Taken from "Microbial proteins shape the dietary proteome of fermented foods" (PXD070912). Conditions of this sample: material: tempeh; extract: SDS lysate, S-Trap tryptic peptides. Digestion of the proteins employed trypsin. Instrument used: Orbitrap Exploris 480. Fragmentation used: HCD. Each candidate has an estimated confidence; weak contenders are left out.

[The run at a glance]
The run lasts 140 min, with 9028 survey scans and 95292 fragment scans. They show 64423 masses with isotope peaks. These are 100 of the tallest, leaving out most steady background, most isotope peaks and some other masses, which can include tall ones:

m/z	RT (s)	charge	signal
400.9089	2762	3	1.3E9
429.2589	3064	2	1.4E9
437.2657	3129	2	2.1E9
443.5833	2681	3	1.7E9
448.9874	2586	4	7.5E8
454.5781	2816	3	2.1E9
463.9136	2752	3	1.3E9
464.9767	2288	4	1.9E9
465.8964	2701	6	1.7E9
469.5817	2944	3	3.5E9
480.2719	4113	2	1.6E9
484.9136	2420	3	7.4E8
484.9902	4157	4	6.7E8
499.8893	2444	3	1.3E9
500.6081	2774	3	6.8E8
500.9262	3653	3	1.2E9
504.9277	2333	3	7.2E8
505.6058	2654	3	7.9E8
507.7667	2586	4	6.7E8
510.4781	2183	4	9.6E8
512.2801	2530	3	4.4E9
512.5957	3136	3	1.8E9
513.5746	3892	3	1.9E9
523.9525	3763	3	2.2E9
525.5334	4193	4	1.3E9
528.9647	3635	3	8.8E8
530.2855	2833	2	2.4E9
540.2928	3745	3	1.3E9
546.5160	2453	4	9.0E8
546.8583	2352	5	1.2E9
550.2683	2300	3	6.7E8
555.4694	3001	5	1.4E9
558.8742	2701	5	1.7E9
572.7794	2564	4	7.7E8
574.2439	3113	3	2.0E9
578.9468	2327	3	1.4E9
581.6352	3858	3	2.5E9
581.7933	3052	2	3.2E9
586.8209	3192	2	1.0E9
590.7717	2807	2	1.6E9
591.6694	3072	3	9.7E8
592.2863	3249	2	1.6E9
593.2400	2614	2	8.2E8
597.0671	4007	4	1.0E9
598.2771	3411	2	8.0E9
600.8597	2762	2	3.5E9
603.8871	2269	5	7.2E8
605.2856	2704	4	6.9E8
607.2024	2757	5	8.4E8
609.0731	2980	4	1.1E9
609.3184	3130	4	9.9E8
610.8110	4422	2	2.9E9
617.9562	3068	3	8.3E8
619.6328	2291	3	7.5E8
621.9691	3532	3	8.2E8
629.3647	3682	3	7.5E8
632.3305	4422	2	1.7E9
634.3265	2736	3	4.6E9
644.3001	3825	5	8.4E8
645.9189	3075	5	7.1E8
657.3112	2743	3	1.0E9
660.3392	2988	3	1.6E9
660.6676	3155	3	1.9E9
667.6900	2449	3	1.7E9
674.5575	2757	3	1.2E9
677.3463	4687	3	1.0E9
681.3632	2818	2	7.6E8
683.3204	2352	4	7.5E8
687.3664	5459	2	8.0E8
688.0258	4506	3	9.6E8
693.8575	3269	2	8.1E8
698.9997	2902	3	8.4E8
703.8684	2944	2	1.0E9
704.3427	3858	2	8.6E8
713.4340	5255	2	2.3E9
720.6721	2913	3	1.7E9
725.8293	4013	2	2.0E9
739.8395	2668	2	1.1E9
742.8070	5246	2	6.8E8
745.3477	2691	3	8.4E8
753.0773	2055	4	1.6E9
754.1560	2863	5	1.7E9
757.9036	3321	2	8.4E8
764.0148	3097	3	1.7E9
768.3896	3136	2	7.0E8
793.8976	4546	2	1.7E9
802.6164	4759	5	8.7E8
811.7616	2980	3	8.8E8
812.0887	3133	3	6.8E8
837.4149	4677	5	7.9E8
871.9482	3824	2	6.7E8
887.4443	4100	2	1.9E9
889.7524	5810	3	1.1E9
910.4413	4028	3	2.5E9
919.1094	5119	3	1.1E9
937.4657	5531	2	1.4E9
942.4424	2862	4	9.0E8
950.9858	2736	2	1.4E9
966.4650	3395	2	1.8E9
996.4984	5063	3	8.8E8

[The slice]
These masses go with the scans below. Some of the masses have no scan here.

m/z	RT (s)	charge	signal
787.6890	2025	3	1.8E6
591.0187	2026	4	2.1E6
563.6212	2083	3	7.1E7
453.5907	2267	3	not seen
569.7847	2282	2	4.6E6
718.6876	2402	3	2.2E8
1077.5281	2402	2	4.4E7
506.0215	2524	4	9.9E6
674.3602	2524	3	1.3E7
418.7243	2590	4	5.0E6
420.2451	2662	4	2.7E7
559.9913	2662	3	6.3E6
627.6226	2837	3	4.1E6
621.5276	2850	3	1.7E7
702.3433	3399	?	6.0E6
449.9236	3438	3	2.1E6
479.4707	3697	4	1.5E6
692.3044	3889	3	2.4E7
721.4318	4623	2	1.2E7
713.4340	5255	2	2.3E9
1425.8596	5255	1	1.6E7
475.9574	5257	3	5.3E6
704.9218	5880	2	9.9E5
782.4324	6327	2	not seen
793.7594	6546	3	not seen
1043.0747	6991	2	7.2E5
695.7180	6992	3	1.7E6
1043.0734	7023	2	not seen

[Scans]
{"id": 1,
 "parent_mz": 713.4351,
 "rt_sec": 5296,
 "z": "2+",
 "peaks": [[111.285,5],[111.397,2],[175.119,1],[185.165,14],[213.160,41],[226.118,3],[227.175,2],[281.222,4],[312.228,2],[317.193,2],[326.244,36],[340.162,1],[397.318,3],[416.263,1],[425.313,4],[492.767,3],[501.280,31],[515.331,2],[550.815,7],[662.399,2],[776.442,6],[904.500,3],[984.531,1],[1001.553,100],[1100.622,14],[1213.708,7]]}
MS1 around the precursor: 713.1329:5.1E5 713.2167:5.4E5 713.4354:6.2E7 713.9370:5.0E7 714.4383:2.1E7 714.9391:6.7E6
Call: VLIVPQNFVVAAR (prob. 99%)
Ion assignments: y1 at 175.119 | a2 at 185.165 | b2 at 213.160 | int PQ at 226.118 | int LI at 227.175 | y3 at 317.193 | b3 at 326.244 | int PQN at 340.162 | a4 at 397.318 | y4 at 416.263 | b4 at 425.313 | y9-NH3²⁺ at 492.767 | y9²⁺ at 501.280 | y5 at 515.331 | y10²⁺ at 550.815 | y6 at 662.399 | y7 at 776.442 | y8 at 904.500 | y9-NH3 at 984.531 | y9 at 1001.553 | y10 at 1100.622 | y11 at 1213.708

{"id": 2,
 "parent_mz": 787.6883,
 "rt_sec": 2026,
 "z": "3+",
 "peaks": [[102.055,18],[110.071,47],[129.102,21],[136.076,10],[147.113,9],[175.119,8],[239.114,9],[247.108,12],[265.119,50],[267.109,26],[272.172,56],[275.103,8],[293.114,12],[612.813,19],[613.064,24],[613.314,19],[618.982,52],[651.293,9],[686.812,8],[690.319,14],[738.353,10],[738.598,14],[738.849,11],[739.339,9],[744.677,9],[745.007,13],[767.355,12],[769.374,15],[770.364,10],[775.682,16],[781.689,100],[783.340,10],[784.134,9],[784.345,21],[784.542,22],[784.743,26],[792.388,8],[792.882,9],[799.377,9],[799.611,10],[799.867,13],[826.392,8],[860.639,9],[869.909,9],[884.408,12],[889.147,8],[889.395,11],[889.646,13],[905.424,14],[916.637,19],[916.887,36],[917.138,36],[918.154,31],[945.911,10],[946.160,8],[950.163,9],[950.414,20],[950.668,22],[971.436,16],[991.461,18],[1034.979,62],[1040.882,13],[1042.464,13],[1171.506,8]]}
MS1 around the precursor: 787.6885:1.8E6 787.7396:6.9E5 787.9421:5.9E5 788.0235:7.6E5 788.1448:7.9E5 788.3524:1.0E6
Call: EYSGDASHKSKEASDYASETAK (prob. 99%)
Ion assignments: a1 at 102.055 | imm(H) at 110.071 | y1-H2O at 129.102 | imm(Y) at 136.076 | y1 at 147.113 | a2 at 265.119 | b2-H2O at 275.103 | b2 at 293.114 | b12-H2O²⁺ at 651.293 | b13-H2O²⁺ at 686.812 | y20³⁺ at 690.319 | b14²⁺ at 739.339 | y21³⁺ at 744.677 | y21³⁺+i at 745.007 | y7 at 769.374 | parent-H2O³⁺ at 781.689 | y15²⁺ at 826.392 | y16²⁺ at 869.909 | y8 at 884.408 | y17²⁺ at 905.424 | y9 at 971.436 | y19²⁺ at 991.461 | y20²⁺ at 1034.979 | y10 at 1042.464 | y11 at 1171.506

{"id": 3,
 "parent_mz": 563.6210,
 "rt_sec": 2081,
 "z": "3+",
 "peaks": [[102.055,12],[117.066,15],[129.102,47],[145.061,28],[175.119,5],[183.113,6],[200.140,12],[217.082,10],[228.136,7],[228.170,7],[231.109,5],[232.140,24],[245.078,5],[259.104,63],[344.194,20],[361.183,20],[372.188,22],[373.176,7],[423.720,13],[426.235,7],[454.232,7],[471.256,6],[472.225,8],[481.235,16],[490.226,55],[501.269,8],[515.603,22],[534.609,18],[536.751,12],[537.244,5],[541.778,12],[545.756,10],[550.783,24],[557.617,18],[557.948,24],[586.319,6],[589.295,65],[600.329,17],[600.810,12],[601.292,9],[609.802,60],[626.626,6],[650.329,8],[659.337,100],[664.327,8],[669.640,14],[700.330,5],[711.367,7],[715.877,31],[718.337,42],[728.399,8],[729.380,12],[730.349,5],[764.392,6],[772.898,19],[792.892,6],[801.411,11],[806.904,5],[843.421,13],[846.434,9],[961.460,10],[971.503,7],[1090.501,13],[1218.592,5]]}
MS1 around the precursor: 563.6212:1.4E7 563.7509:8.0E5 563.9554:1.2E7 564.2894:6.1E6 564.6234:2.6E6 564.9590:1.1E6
Call: unknown

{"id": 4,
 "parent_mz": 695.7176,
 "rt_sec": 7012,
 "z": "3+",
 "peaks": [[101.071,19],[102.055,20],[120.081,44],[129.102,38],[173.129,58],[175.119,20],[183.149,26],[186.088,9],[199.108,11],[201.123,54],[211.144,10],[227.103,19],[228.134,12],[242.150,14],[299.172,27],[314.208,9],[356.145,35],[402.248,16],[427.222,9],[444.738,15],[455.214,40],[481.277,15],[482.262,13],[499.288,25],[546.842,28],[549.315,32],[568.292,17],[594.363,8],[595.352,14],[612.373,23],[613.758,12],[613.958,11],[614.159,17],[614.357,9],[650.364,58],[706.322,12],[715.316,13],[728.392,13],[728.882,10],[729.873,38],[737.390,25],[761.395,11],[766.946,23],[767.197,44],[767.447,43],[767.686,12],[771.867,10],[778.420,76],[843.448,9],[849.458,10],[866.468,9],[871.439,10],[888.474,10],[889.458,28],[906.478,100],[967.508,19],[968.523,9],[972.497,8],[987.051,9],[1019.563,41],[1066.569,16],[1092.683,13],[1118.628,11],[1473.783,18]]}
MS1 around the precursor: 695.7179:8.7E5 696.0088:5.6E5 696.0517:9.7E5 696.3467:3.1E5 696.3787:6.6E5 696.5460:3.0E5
Call: SLLNALPEEVIQQTFNLR (prob. 99%)
Ion assignments: imm(Q) at 101.071 | imm(E) at 102.055 | imm(F) at 120.081 | a2 at 173.129 | y1 at 175.119 | int LP-CO at 183.149 | int NA at 186.088 | int PE-CO at 199.108 | b2 at 201.123 | int LP at 211.144 | int PE at 227.103 | int LN at 228.134 | int IQ at 242.150 | int LNA at 299.172 | b3 at 314.208 | int PEE at 356.145 | y3 at 402.248 | y7-H2O²⁺ at 444.738 | int PEEV at 455.214 | b5-H2O at 481.277 | b5-NH3 at 482.262 | b5 at 499.288 | y4 at 549.315 | b6-H2O at 594.363 | b6-NH3 at 595.352 | b6 at 612.373 | y5 at 650.364 | y12-NH3²⁺ at 728.882 | y12²⁺ at 737.390 | y6-NH3 at 761.395 | y6 at 778.420 | y7-H2O at 888.474 | y7-NH3 at 889.458 | y7 at 906.478 | b9 at 967.508 | y8 at 1019.563 | b10 at 1066.569 | y9 at 1118.628 | y12 at 1473.783

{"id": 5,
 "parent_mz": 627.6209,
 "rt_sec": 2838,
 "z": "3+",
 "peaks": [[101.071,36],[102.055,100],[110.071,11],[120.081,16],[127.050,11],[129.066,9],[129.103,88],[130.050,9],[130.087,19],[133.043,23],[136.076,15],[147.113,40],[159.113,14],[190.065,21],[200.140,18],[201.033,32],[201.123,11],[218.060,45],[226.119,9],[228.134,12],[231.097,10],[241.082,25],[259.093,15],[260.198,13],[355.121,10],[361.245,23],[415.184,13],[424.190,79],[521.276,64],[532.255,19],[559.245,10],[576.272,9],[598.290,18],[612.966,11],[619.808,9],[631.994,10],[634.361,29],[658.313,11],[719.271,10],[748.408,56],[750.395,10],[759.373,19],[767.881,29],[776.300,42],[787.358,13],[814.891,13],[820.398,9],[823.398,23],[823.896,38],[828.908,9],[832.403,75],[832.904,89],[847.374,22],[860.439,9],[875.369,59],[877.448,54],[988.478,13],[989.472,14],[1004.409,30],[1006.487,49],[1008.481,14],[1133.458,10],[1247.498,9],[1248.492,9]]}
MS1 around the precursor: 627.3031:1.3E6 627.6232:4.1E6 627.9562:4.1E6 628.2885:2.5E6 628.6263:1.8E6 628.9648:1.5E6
Call: no peptide assigned

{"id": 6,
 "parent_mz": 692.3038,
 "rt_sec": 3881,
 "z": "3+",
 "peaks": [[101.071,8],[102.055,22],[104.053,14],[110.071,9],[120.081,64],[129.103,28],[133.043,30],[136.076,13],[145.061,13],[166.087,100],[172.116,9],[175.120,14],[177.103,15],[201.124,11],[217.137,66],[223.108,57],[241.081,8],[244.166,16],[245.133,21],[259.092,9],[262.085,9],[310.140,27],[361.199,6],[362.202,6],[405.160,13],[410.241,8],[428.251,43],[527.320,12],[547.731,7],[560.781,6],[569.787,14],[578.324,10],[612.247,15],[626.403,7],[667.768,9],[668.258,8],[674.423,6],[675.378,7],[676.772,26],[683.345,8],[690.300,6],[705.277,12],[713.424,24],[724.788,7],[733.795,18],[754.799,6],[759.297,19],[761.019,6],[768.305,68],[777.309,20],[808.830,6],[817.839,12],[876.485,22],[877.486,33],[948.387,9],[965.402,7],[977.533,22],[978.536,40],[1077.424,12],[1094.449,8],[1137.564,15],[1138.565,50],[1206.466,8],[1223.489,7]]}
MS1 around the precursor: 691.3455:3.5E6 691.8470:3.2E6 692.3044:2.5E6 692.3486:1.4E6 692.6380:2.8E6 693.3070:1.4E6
Call: QGQHQQEEEEEGGSVLSGF (prob. 99%)
Ion assignments: a1 at 101.071 | imm(E) at 102.055 | imm(H) at 110.071 | imm(F) at 120.081 | int GS at 145.061 | y1 at 166.087 | int LS at 201.124 | y2 at 223.108 | int EE-H2O at 241.081 | int EE at 259.092 | y3 at 310.140 | b9²⁺ at 547.731 | b10²⁺ at 612.247 | b11-H2O²⁺ at 667.768 | b11-NH3²⁺ at 668.258 | b11²⁺ at 676.772 | b6-NH3 at 690.300 | b12²⁺ at 705.277 | b13-H2O²⁺ at 724.788 | b13²⁺ at 733.795 | b14-H2O²⁺ at 768.305 | b14²⁺ at 777.309 | b15-H2O²⁺ at 817.839 | b8-NH3 at 948.387 | b8 at 965.402 | b9-NH3 at 1077.424 | b9 at 1094.449 | b10-NH3 at 1206.466 | b10 at 1223.489

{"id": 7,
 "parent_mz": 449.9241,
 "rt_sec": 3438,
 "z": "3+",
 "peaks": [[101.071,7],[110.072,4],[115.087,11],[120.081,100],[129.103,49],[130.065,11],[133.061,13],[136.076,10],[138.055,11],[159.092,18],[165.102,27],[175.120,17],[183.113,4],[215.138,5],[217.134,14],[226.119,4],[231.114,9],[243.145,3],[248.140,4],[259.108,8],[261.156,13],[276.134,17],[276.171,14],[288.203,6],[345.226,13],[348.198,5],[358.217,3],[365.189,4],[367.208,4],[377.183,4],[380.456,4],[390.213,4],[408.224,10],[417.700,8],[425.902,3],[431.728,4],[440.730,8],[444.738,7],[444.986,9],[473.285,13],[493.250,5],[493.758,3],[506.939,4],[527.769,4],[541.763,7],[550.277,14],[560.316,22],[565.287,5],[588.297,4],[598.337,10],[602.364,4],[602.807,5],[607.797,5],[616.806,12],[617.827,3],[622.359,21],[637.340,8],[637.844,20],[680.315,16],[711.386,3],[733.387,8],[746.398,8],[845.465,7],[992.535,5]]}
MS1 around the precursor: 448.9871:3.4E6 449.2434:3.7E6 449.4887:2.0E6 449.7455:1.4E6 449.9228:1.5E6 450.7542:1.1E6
Call: LNKFVWSQGIR (prob. 99%)
Ion assignments: imm(Q) at 101.071 | imm(F) at 120.081 | imm(W) at 159.092 | y1 at 175.120 | b4-H2O²⁺ at 243.145 | y2 at 288.203 | y3 at 345.226 | y6-NH3²⁺ at 365.189 | int NKF at 390.213 | y4 at 473.285 | b8-NH3²⁺ at 493.758 | y5 at 560.316 | b5 at 602.364 | y6 at 746.398 | y7 at 845.465 | y8 at 992.535

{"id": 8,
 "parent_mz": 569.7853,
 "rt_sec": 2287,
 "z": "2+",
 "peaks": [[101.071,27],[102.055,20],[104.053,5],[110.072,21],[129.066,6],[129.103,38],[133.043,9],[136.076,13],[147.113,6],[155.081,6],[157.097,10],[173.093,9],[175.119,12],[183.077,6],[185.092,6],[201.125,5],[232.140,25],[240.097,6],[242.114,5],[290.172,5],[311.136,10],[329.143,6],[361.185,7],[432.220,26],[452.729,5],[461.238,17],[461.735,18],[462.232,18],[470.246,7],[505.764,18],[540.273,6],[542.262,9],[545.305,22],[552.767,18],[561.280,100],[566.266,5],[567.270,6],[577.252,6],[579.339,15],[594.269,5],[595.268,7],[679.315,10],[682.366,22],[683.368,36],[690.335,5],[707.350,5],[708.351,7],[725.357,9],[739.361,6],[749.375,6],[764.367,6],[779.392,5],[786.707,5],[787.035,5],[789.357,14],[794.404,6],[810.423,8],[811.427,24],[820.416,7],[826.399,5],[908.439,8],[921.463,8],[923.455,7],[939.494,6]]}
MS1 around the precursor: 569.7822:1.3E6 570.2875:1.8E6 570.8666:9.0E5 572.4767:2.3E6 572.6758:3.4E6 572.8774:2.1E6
Call: EAQQHLAEGR (prob. 99%)
Ion assignments: imm(Q) at 101.071 | a1 at 102.055 | imm(H) at 110.072 | a2 at 173.093 | y1 at 175.119 | b2-H2O at 183.077 | y2 at 232.140 | b3-H2O at 311.136 | b3 at 329.143 | y3 at 361.185 | y4 at 432.220 | y8-NH3²⁺ at 461.238 | y8-NH3²⁺+i at 461.735 | y8-NH3²⁺+2i at 462.232 | y5 at 545.305 | parent-NH3²⁺ at 561.280 | a5 at 566.266 | b5 at 594.269 | y6 at 682.366 | b6 at 707.350 | y7 at 810.423 | y8-NH3 at 921.463

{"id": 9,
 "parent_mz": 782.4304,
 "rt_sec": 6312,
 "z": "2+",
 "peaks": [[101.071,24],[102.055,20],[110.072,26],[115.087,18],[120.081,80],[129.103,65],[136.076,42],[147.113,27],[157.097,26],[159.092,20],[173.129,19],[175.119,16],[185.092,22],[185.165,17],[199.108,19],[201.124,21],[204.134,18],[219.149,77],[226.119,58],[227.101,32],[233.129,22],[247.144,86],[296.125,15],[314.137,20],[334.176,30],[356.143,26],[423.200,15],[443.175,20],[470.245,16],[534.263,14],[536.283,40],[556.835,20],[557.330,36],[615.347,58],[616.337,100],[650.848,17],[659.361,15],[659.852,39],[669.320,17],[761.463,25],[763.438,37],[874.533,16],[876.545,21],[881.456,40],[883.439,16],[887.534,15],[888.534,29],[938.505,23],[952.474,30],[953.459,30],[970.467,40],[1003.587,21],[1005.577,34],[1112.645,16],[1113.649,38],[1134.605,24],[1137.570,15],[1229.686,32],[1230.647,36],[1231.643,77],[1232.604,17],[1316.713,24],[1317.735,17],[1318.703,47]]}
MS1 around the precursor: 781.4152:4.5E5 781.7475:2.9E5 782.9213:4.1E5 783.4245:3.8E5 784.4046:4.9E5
Call: VFSPEEISAMVLIK as its M+1 isotope (prob. 85%); else something unlisted (prob. 15%)
Ion assignments: imm(E) at 102.055 | imm(F) at 120.081 | y1-H2O at 129.103 | y1 at 147.113 | a2 at 219.149 | b2 at 247.144 | int SPE-H2O at 296.125 | int SPE at 314.137 | b3 at 334.176 | int PEE at 356.143 | int SPEE at 443.175 | y11²⁺ at 615.347 | y7 at 761.463 | y8 at 874.533 | y9 at 1003.587 | y11 at 1229.686 | y12 at 1316.713

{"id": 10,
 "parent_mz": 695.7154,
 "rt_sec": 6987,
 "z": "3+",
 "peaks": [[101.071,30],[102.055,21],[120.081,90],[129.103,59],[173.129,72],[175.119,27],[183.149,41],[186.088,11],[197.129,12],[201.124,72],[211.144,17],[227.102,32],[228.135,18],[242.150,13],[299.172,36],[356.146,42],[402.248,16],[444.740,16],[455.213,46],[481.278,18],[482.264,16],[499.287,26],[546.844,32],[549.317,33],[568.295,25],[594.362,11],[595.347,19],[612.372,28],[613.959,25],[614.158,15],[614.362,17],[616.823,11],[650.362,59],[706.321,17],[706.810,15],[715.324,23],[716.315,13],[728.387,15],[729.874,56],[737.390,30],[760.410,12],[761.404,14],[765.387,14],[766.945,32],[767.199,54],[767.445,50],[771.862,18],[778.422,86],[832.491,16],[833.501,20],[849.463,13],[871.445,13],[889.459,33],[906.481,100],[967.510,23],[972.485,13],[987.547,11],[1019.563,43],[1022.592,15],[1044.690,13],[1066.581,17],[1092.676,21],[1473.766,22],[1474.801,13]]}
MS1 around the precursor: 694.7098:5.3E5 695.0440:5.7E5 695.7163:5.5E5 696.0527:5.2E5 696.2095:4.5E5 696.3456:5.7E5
The same precursor as scan 4 and at about the same time. The peaks in common include scan 4's y3, y4, y5, y6, y7, y8, y12 and y12²⁺.
Call: SLLNALPEEVIQQTFNLR (prob. 99%)
Ion assignments: imm(Q) at 101.071 | imm(E) at 102.055 | imm(F) at 120.081 | a2 at 173.129 | y1 at 175.119 | int LP-CO at 183.149 | int NA at 186.088 | b2 at 201.124 | int LP at 211.144 | int PE at 227.102 | int LN at 228.135 | int IQ at 242.150 | int LNA at 299.172 | int PEE at 356.146 | y3 at 402.248 | y7-H2O²⁺ at 444.740 | int PEEV at 455.213 | b5-H2O at 481.278 | b5-NH3 at 482.264 | b5 at 499.287 | y4 at 549.317 | int PEEVI at 568.295 | b6-H2O at 594.362 | b6-NH3 at 595.347 | b6 at 612.372 | y5 at 650.362 | y12-H2O²⁺ at 728.387 | y12²⁺ at 737.390 | y6-H2O at 760.410 | y6 at 778.422 | y7-NH3 at 889.459 | y7 at 906.481 | b9 at 967.510 | y8 at 1019.563 | b10 at 1066.581 | y12 at 1473.766

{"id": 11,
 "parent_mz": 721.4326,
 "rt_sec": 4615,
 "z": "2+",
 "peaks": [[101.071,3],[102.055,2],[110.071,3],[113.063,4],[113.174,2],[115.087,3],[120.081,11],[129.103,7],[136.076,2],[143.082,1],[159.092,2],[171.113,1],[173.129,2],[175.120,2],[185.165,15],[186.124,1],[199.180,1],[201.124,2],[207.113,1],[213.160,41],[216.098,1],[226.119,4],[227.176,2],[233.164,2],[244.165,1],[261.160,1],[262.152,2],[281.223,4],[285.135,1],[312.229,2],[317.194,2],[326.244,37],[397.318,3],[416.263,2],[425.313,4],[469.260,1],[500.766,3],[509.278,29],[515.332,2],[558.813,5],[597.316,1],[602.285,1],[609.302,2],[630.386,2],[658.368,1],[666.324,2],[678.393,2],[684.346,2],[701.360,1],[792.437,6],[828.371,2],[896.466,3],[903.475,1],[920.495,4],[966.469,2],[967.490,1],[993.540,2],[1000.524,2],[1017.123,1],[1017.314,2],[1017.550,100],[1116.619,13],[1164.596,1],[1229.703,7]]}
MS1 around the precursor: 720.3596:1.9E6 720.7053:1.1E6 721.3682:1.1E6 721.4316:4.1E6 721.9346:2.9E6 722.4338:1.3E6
Call: no peptide assigned

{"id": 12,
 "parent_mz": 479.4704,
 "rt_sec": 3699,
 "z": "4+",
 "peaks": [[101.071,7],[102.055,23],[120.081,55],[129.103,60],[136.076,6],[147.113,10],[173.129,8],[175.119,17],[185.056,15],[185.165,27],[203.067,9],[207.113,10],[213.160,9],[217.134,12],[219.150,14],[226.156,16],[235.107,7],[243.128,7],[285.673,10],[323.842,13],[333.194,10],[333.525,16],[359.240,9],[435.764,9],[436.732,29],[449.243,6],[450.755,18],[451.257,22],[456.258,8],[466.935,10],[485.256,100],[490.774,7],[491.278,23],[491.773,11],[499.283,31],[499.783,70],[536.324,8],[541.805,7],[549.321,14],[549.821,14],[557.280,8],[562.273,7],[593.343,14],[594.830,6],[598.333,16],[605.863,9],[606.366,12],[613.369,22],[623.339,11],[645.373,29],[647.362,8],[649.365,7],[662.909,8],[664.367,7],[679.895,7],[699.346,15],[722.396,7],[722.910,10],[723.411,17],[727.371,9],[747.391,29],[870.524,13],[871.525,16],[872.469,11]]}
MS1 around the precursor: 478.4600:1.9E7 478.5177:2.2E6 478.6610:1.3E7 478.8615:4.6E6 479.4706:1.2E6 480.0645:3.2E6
Call: DDDVKNDSELQHWWK (prob. 90%)
Ion assignments: imm(Q) at 101.071 | imm(E) at 102.055 | y1-H2O at 129.103 | y1 at 147.113 | a2 at 203.067 | y2 at 333.194 | y6²⁺ at 449.243 | y8²⁺ at 557.280 | y13³⁺ at 562.273

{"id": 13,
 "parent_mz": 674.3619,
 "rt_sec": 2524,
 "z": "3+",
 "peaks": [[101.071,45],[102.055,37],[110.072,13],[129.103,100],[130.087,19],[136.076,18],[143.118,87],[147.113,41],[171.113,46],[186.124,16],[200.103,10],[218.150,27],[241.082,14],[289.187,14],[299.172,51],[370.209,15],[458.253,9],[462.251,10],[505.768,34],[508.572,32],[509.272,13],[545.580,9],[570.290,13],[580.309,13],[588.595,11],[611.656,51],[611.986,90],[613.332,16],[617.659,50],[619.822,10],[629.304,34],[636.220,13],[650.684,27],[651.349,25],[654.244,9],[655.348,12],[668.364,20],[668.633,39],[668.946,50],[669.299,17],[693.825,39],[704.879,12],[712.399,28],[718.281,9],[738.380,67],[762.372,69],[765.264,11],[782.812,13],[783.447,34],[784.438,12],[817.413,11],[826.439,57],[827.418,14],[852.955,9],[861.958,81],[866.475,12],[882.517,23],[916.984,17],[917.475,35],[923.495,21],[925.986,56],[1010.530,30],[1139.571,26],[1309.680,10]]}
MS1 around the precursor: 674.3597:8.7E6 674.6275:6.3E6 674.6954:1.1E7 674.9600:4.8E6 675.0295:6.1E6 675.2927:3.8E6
Call: AVQAKDVAVESGKSAAGYAAK (prob. 99%)
Ion assignments: imm(Q) at 101.071 | imm(E) at 102.055 | y1-H2O at 129.103 | y1-NH3 at 130.087 | imm(Y) at 136.076 | a2 at 143.118 | y1 at 147.113 | b2 at 171.113 | int GK at 186.124 | int QA at 200.103 | y2 at 218.150 | y3 at 289.187 | b3 at 299.172 | b4 at 370.209 | y10²⁺ at 462.251 | y11²⁺ at 505.768 | y5 at 509.272 | y12²⁺ at 570.290 | y6 at 580.309 | b6 at 613.332 | y19³⁺ at 617.659 | y13²⁺ at 619.822 | y20³⁺ at 650.684 | y7 at 651.349 | y14²⁺ at 655.348 | parent-H2O³⁺ at 668.364 | y15²⁺ at 704.879 | b7 at 712.399 | y8 at 738.380 | y17²⁺ at 826.439 | y18-H2O²⁺ at 852.955 | y18²⁺ at 861.958 | y9 at 866.475 | y19-H2O²⁺ at 916.984 | y19-NH3²⁺ at 917.475 | y10 at 923.495 | y19²⁺ at 925.986 | y11 at 1010.530 | y12 at 1139.571 | y14 at 1309.680

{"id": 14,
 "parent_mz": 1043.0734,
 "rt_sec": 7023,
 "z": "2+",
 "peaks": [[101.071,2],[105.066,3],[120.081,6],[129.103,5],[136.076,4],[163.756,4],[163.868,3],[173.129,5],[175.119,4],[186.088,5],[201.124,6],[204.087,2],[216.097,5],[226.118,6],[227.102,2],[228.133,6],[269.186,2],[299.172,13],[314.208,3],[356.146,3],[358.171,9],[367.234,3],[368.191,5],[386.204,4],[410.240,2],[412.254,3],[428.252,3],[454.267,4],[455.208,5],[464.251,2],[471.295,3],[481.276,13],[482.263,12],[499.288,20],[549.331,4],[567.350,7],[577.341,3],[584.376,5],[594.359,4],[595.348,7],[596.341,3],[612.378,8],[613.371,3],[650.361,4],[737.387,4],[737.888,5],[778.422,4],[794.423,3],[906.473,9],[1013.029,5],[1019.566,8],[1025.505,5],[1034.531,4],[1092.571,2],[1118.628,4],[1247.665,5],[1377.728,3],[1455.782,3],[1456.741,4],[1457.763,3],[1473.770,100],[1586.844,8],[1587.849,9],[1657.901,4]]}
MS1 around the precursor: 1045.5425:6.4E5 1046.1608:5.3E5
The same neutral mass as scan 4, in a different charge state and at about the same time. Recurring here: that scan's y1, y5, y6, y7, y8, y9, y12 and y12²⁺.
Call: SLLNALPEEVIQQTFNLR (prob. 99%)
Ion assignments: imm(Q) at 101.071 | imm(F) at 120.081 | a2 at 173.129 | y1 at 175.119 | int NA at 186.088 | b2 at 201.124 | int PE at 227.102 | int LN at 228.133 | int LNA at 299.172 | b3 at 314.208 | int PEE at 356.146 | int QQT at 358.171 | b4-H2O at 410.240 | int LLNA at 412.254 | b4 at 428.252 | a5 at 471.295 | b5-H2O at 481.276 | b5-NH3 at 482.263 | b5 at 499.288 | a6 at 584.376 | b6-H2O at 594.359 | b6-NH3 at 595.348 | b6 at 612.378 | y5 at 650.361 | y12²⁺ at 737.387 | y12²⁺+i at 737.888 | y6 at 778.422 | y7 at 906.473 | y8 at 1019.566 | y9 at 1118.628 | y10 at 1247.665 | y12-H2O at 1455.782 | y12-NH3 at 1456.741 | y12 at 1473.770 | y13 at 1586.844 | y13+i at 1587.849 | y14 at 1657.901

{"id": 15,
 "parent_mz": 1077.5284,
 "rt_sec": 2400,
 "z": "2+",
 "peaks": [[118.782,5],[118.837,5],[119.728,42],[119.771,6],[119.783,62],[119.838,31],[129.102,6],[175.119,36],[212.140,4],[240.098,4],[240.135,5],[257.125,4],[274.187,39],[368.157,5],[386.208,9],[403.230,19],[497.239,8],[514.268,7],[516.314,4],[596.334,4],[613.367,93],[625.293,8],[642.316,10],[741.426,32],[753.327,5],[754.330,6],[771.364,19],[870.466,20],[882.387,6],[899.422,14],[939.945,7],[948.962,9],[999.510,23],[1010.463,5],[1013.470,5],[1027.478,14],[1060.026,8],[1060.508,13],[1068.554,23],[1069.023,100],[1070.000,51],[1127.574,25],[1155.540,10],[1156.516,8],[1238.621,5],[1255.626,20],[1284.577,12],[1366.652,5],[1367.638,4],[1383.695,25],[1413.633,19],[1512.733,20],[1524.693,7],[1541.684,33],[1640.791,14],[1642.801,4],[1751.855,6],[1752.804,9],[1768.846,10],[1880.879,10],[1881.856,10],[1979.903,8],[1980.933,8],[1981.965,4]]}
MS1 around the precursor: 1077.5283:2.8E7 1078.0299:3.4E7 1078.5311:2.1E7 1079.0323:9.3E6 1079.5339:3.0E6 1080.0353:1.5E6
Call: KEQQQEQQQEEQPLEVR (prob. 99%)
Ion assignments: y1 at 175.119 | b2-H2O at 240.135 | int QQ at 257.125 | y2 at 274.187 | b3 at 386.208 | y3 at 403.230 | b4-NH3 at 497.239 | b4 at 514.268 | y4 at 516.314 | y5-NH3 at 596.334 | y5 at 613.367 | b5-NH3 at 625.293 | b5 at 642.316 | y6 at 741.426 | b6-NH3 at 754.330 | b6 at 771.364 | y7 at 870.466 | b7-NH3 at 882.387 | b7 at 899.422 | y15-H2O²⁺ at 939.945 | y15²⁺ at 948.962 | y8 at 999.510 | b8-NH3 at 1010.463 | y16²⁺ at 1013.470 | b8 at 1027.478 | parent-NH3²⁺ at 1069.023 | y9 at 1127.574 | b9 at 1155.540 | y10 at 1255.626 | b10 at 1284.577 | y11-NH3 at 1366.652 | y11 at 1383.695 | b11 at 1413.633 | y12 at 1512.733 | b12 at 1541.684 | y13 at 1640.791 | y14 at 1768.846 | b15 at 1880.879

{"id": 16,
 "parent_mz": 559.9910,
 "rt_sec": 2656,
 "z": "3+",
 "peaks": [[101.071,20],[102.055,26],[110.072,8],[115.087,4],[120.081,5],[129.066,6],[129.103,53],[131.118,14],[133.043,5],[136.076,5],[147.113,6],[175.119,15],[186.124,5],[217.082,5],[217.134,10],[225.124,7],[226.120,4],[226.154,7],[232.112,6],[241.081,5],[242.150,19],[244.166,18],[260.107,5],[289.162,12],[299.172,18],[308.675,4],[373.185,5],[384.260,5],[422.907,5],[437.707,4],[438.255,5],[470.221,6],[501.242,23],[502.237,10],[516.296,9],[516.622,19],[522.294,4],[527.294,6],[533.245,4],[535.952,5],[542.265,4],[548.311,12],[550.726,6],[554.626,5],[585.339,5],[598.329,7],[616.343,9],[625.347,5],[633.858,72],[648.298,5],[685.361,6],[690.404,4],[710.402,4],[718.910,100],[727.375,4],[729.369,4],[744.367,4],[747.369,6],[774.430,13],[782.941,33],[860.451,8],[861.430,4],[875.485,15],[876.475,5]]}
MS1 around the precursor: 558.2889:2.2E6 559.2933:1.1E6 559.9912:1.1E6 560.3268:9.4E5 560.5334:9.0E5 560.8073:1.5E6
Call: IQGIPHLRPAEYKR (prob. 90%)
Ion assignments: imm(Q) at 101.071 | imm(E) at 102.055 | imm(H) at 110.072 | imm(Y) at 136.076 | y1 at 175.119 | b2-NH3 at 225.124 | b2 at 242.150 | y4-H2O²⁺ at 289.162 | b3 at 299.172 | y13³⁺ at 522.294 | b11-NH3²⁺ at 598.329 | y10-NH3²⁺ at 625.347 | y10²⁺ at 633.858 | y11²⁺ at 690.404 | y12-NH3²⁺ at 710.402 | y12²⁺ at 718.910 | y13-NH3²⁺ at 774.430 | y13²⁺ at 782.941

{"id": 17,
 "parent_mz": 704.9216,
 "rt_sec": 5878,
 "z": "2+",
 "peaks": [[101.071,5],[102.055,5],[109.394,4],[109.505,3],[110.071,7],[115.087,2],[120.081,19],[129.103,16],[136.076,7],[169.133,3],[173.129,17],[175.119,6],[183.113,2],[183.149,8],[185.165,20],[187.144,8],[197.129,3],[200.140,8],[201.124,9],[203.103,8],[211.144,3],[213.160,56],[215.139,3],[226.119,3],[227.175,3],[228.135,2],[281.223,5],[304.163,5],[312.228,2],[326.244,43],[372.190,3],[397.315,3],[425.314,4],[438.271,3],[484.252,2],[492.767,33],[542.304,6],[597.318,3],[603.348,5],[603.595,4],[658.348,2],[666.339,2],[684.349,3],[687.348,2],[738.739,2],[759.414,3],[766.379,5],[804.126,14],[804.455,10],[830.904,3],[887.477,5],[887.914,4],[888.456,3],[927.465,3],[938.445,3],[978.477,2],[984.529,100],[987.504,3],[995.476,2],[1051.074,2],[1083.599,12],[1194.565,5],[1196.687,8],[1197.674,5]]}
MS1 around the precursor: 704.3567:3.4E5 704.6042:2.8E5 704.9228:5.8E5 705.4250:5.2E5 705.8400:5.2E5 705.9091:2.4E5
Compared with scan 1, the neutral mass is about 17.03 Da lighter. Recurring here: scan 1's b2, b3, b4 and y1. Moved by the same mass, divided by the ion's charge: scan 1's y7 to 759.414, y8 to 887.477, y9 to 984.529, y9²⁺ to 492.767, y10 to 1083.599.
Call: VLIVPQN(-nh3)FVVAAR (prob. 55%); else VLIVPQ(-nh3)NFVVAAR (prob. 10%); else something unlisted (prob. 35%)
Ion assignments under the best match: imm(Q) at 101.071 | imm(F) at 120.081 | int VP-CO at 169.133 | y1 at 175.119 | a2 at 185.165 | int VP at 197.129 | b2 at 213.160 | int PQ at 226.119 | int LI at 227.175 | b3 at 326.244 | a4 at 397.315 | b4 at 425.314 | int IVPQ at 438.271 | y9-NH3²⁺ at 484.252 | y9²⁺ at 492.767 | y10²⁺ at 542.304 | y7 at 759.414 | y8 at 887.477 | y9 at 984.529 | y10 at 1083.599 | y11 at 1196.687

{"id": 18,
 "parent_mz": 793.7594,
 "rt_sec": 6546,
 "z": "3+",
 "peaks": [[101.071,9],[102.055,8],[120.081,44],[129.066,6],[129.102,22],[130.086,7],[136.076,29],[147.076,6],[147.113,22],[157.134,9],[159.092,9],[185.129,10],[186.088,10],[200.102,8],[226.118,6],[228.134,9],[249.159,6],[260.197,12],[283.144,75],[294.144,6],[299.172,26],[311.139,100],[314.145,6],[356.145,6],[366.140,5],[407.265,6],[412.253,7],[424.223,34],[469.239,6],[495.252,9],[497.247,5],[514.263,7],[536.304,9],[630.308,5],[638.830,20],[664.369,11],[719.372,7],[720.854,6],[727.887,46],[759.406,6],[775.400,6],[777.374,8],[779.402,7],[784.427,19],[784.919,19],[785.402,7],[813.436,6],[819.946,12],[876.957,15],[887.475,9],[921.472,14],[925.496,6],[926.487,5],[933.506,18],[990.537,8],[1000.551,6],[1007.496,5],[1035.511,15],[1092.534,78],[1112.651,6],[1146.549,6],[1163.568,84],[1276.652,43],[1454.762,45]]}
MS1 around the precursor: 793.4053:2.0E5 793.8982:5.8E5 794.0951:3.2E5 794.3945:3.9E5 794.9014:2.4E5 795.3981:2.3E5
Call: AGANSLLNALPEEVIQHTFNLK (prob. 98%)
Ion assignments: a2 at 101.071 | imm(E) at 102.055 | imm(F) at 120.081 | b2 at 129.066 | y1-H2O at 129.102 | y1-NH3 at 130.086 | y1 at 147.113 | b3 at 200.102 | y2 at 260.197 | int LNA at 299.172 | b4 at 314.145 | int PEE at 356.145 | int LLNA at 412.253 | b6 at 514.263 | y12-NH3²⁺ at 719.372 | y12²⁺ at 727.887 | y6 at 759.406 | y13²⁺ at 784.427 | y14²⁺ at 819.946 | y15²⁺ at 876.957 | y7 at 887.475 | b18-NH3²⁺ at 921.472 | b10 at 925.496 | y16²⁺ at 933.506 | y8 at 1000.551 | y12 at 1454.762

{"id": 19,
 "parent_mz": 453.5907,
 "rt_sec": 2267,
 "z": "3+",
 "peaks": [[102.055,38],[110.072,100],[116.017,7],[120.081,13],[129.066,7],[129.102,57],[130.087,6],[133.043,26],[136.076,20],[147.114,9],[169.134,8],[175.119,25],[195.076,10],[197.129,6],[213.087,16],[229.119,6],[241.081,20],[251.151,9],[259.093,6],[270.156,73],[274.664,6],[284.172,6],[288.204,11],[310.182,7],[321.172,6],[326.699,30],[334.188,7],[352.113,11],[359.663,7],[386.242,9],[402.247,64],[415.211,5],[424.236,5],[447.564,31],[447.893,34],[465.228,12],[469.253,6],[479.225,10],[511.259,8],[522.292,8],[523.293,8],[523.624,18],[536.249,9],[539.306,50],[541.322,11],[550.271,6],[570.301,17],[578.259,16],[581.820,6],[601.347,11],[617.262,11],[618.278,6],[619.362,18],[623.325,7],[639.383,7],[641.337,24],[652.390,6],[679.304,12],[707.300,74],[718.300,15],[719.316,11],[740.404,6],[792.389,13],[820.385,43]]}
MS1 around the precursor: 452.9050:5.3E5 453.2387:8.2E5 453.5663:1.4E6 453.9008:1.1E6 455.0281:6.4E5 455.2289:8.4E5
Call: PVHLTAVATNAHK (prob. 99%)
Ion assignments: imm(H) at 110.072 | y1-H2O at 129.102 | y1-NH3 at 130.087 | y1 at 147.114 | a2 at 169.134 | b2 at 197.129 | b5²⁺ at 274.664 | y2 at 284.172 | b6²⁺ at 310.182 | y6²⁺ at 321.172 | b3 at 334.188 | y4 at 469.253 | y5 at 570.301 | y11²⁺ at 581.820 | b6-H2O at 601.347 | b6 at 619.362 | y6-H2O at 623.325 | y6 at 641.337 | y7 at 740.404

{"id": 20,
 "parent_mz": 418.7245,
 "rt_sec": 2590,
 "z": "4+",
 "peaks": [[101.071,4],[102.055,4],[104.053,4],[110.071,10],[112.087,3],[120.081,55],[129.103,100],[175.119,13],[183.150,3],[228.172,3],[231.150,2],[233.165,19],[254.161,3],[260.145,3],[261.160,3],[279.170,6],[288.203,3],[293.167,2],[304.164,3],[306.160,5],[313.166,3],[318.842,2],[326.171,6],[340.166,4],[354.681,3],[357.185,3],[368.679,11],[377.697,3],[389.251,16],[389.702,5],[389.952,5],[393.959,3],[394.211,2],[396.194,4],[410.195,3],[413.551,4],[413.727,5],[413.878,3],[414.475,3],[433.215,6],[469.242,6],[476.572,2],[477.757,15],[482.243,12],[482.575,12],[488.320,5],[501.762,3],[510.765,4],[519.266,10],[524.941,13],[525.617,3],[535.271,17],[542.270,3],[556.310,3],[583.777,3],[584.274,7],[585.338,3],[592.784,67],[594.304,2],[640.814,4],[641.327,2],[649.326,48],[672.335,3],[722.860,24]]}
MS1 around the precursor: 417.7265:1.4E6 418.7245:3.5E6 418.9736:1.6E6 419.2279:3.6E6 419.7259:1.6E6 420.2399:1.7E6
Call: VKFLDDQNRHIMR (prob. 99%)
Ion assignments: imm(Q) at 101.071 | imm(M) at 104.053 | imm(H) at 110.071 | imm(R-NH3) at 112.087 | imm(F) at 120.081 | y1 at 175.119 | b2 at 228.172 | int FL-CO at 233.165 | int FL at 261.160 | y2 at 306.160 | y7³⁺ at 318.842 | y8³⁺ at 357.185 | y12⁴⁺ at 393.959 | y12⁴⁺+i at 394.211 | y6²⁺ at 413.727 | y10³⁺ at 433.215 | y7-NH3²⁺ at 469.242 | y7²⁺ at 477.757 | y11³⁺ at 482.243 | y11³⁺+i at 482.575 | b4 at 488.320 | y12³⁺ at 524.941 | y8²⁺ at 535.271 | y9-H2O²⁺ at 583.777 | y9-NH3²⁺ at 584.274 | b5-H2O at 585.338 | y9²⁺ at 592.784 | y10-NH3²⁺ at 640.814 | y10²⁺ at 649.326 | y11²⁺ at 722.860

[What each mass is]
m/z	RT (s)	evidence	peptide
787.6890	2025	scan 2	EYSGDASHKSKEASDYASETAK
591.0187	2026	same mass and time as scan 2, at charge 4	EYSGDASHKSKEASDYASETAK
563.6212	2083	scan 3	unlabelled
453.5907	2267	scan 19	PVHLTAVATNAHK
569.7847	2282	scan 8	EAQQHLAEGR
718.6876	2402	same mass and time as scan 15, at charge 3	KEQQQEQQQEEQPLEVR
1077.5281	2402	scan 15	KEQQQEQQQEEQPLEVR
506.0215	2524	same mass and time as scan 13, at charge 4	AVQAKDVAVESGKSAAGYAAK
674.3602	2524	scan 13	AVQAKDVAVESGKSAAGYAAK
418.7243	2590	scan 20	VKFLDDQNRHIMR
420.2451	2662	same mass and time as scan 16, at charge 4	IQGIPHLRPAEYKR
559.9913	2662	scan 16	IQGIPHLRPAEYKR
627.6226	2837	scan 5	unlabelled
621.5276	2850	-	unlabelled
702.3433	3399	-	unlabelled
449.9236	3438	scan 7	LNKFVWSQGIR
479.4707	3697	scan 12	DDDVKNDSELQHWWK
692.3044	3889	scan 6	QGQHQQEEEEEGGSVLSGF
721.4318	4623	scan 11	unlabelled
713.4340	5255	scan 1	VLIVPQNFVVAAR
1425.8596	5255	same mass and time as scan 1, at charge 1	VLIVPQNFVVAAR
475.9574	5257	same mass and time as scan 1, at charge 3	VLIVPQNFVVAAR
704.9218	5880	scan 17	VLIVPQN(-nh3)FVVAAR (uncertain)
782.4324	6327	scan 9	VFSPEEISAMVLIK as its M+1 isotope
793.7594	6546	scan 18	AGANSLLNALPEEVIQHTFNLK
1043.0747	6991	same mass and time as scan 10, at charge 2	SLLNALPEEVIQQTFNLR
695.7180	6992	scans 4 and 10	SLLNALPEEVIQQTFNLR
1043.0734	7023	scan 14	SLLNALPEEVIQQTFNLR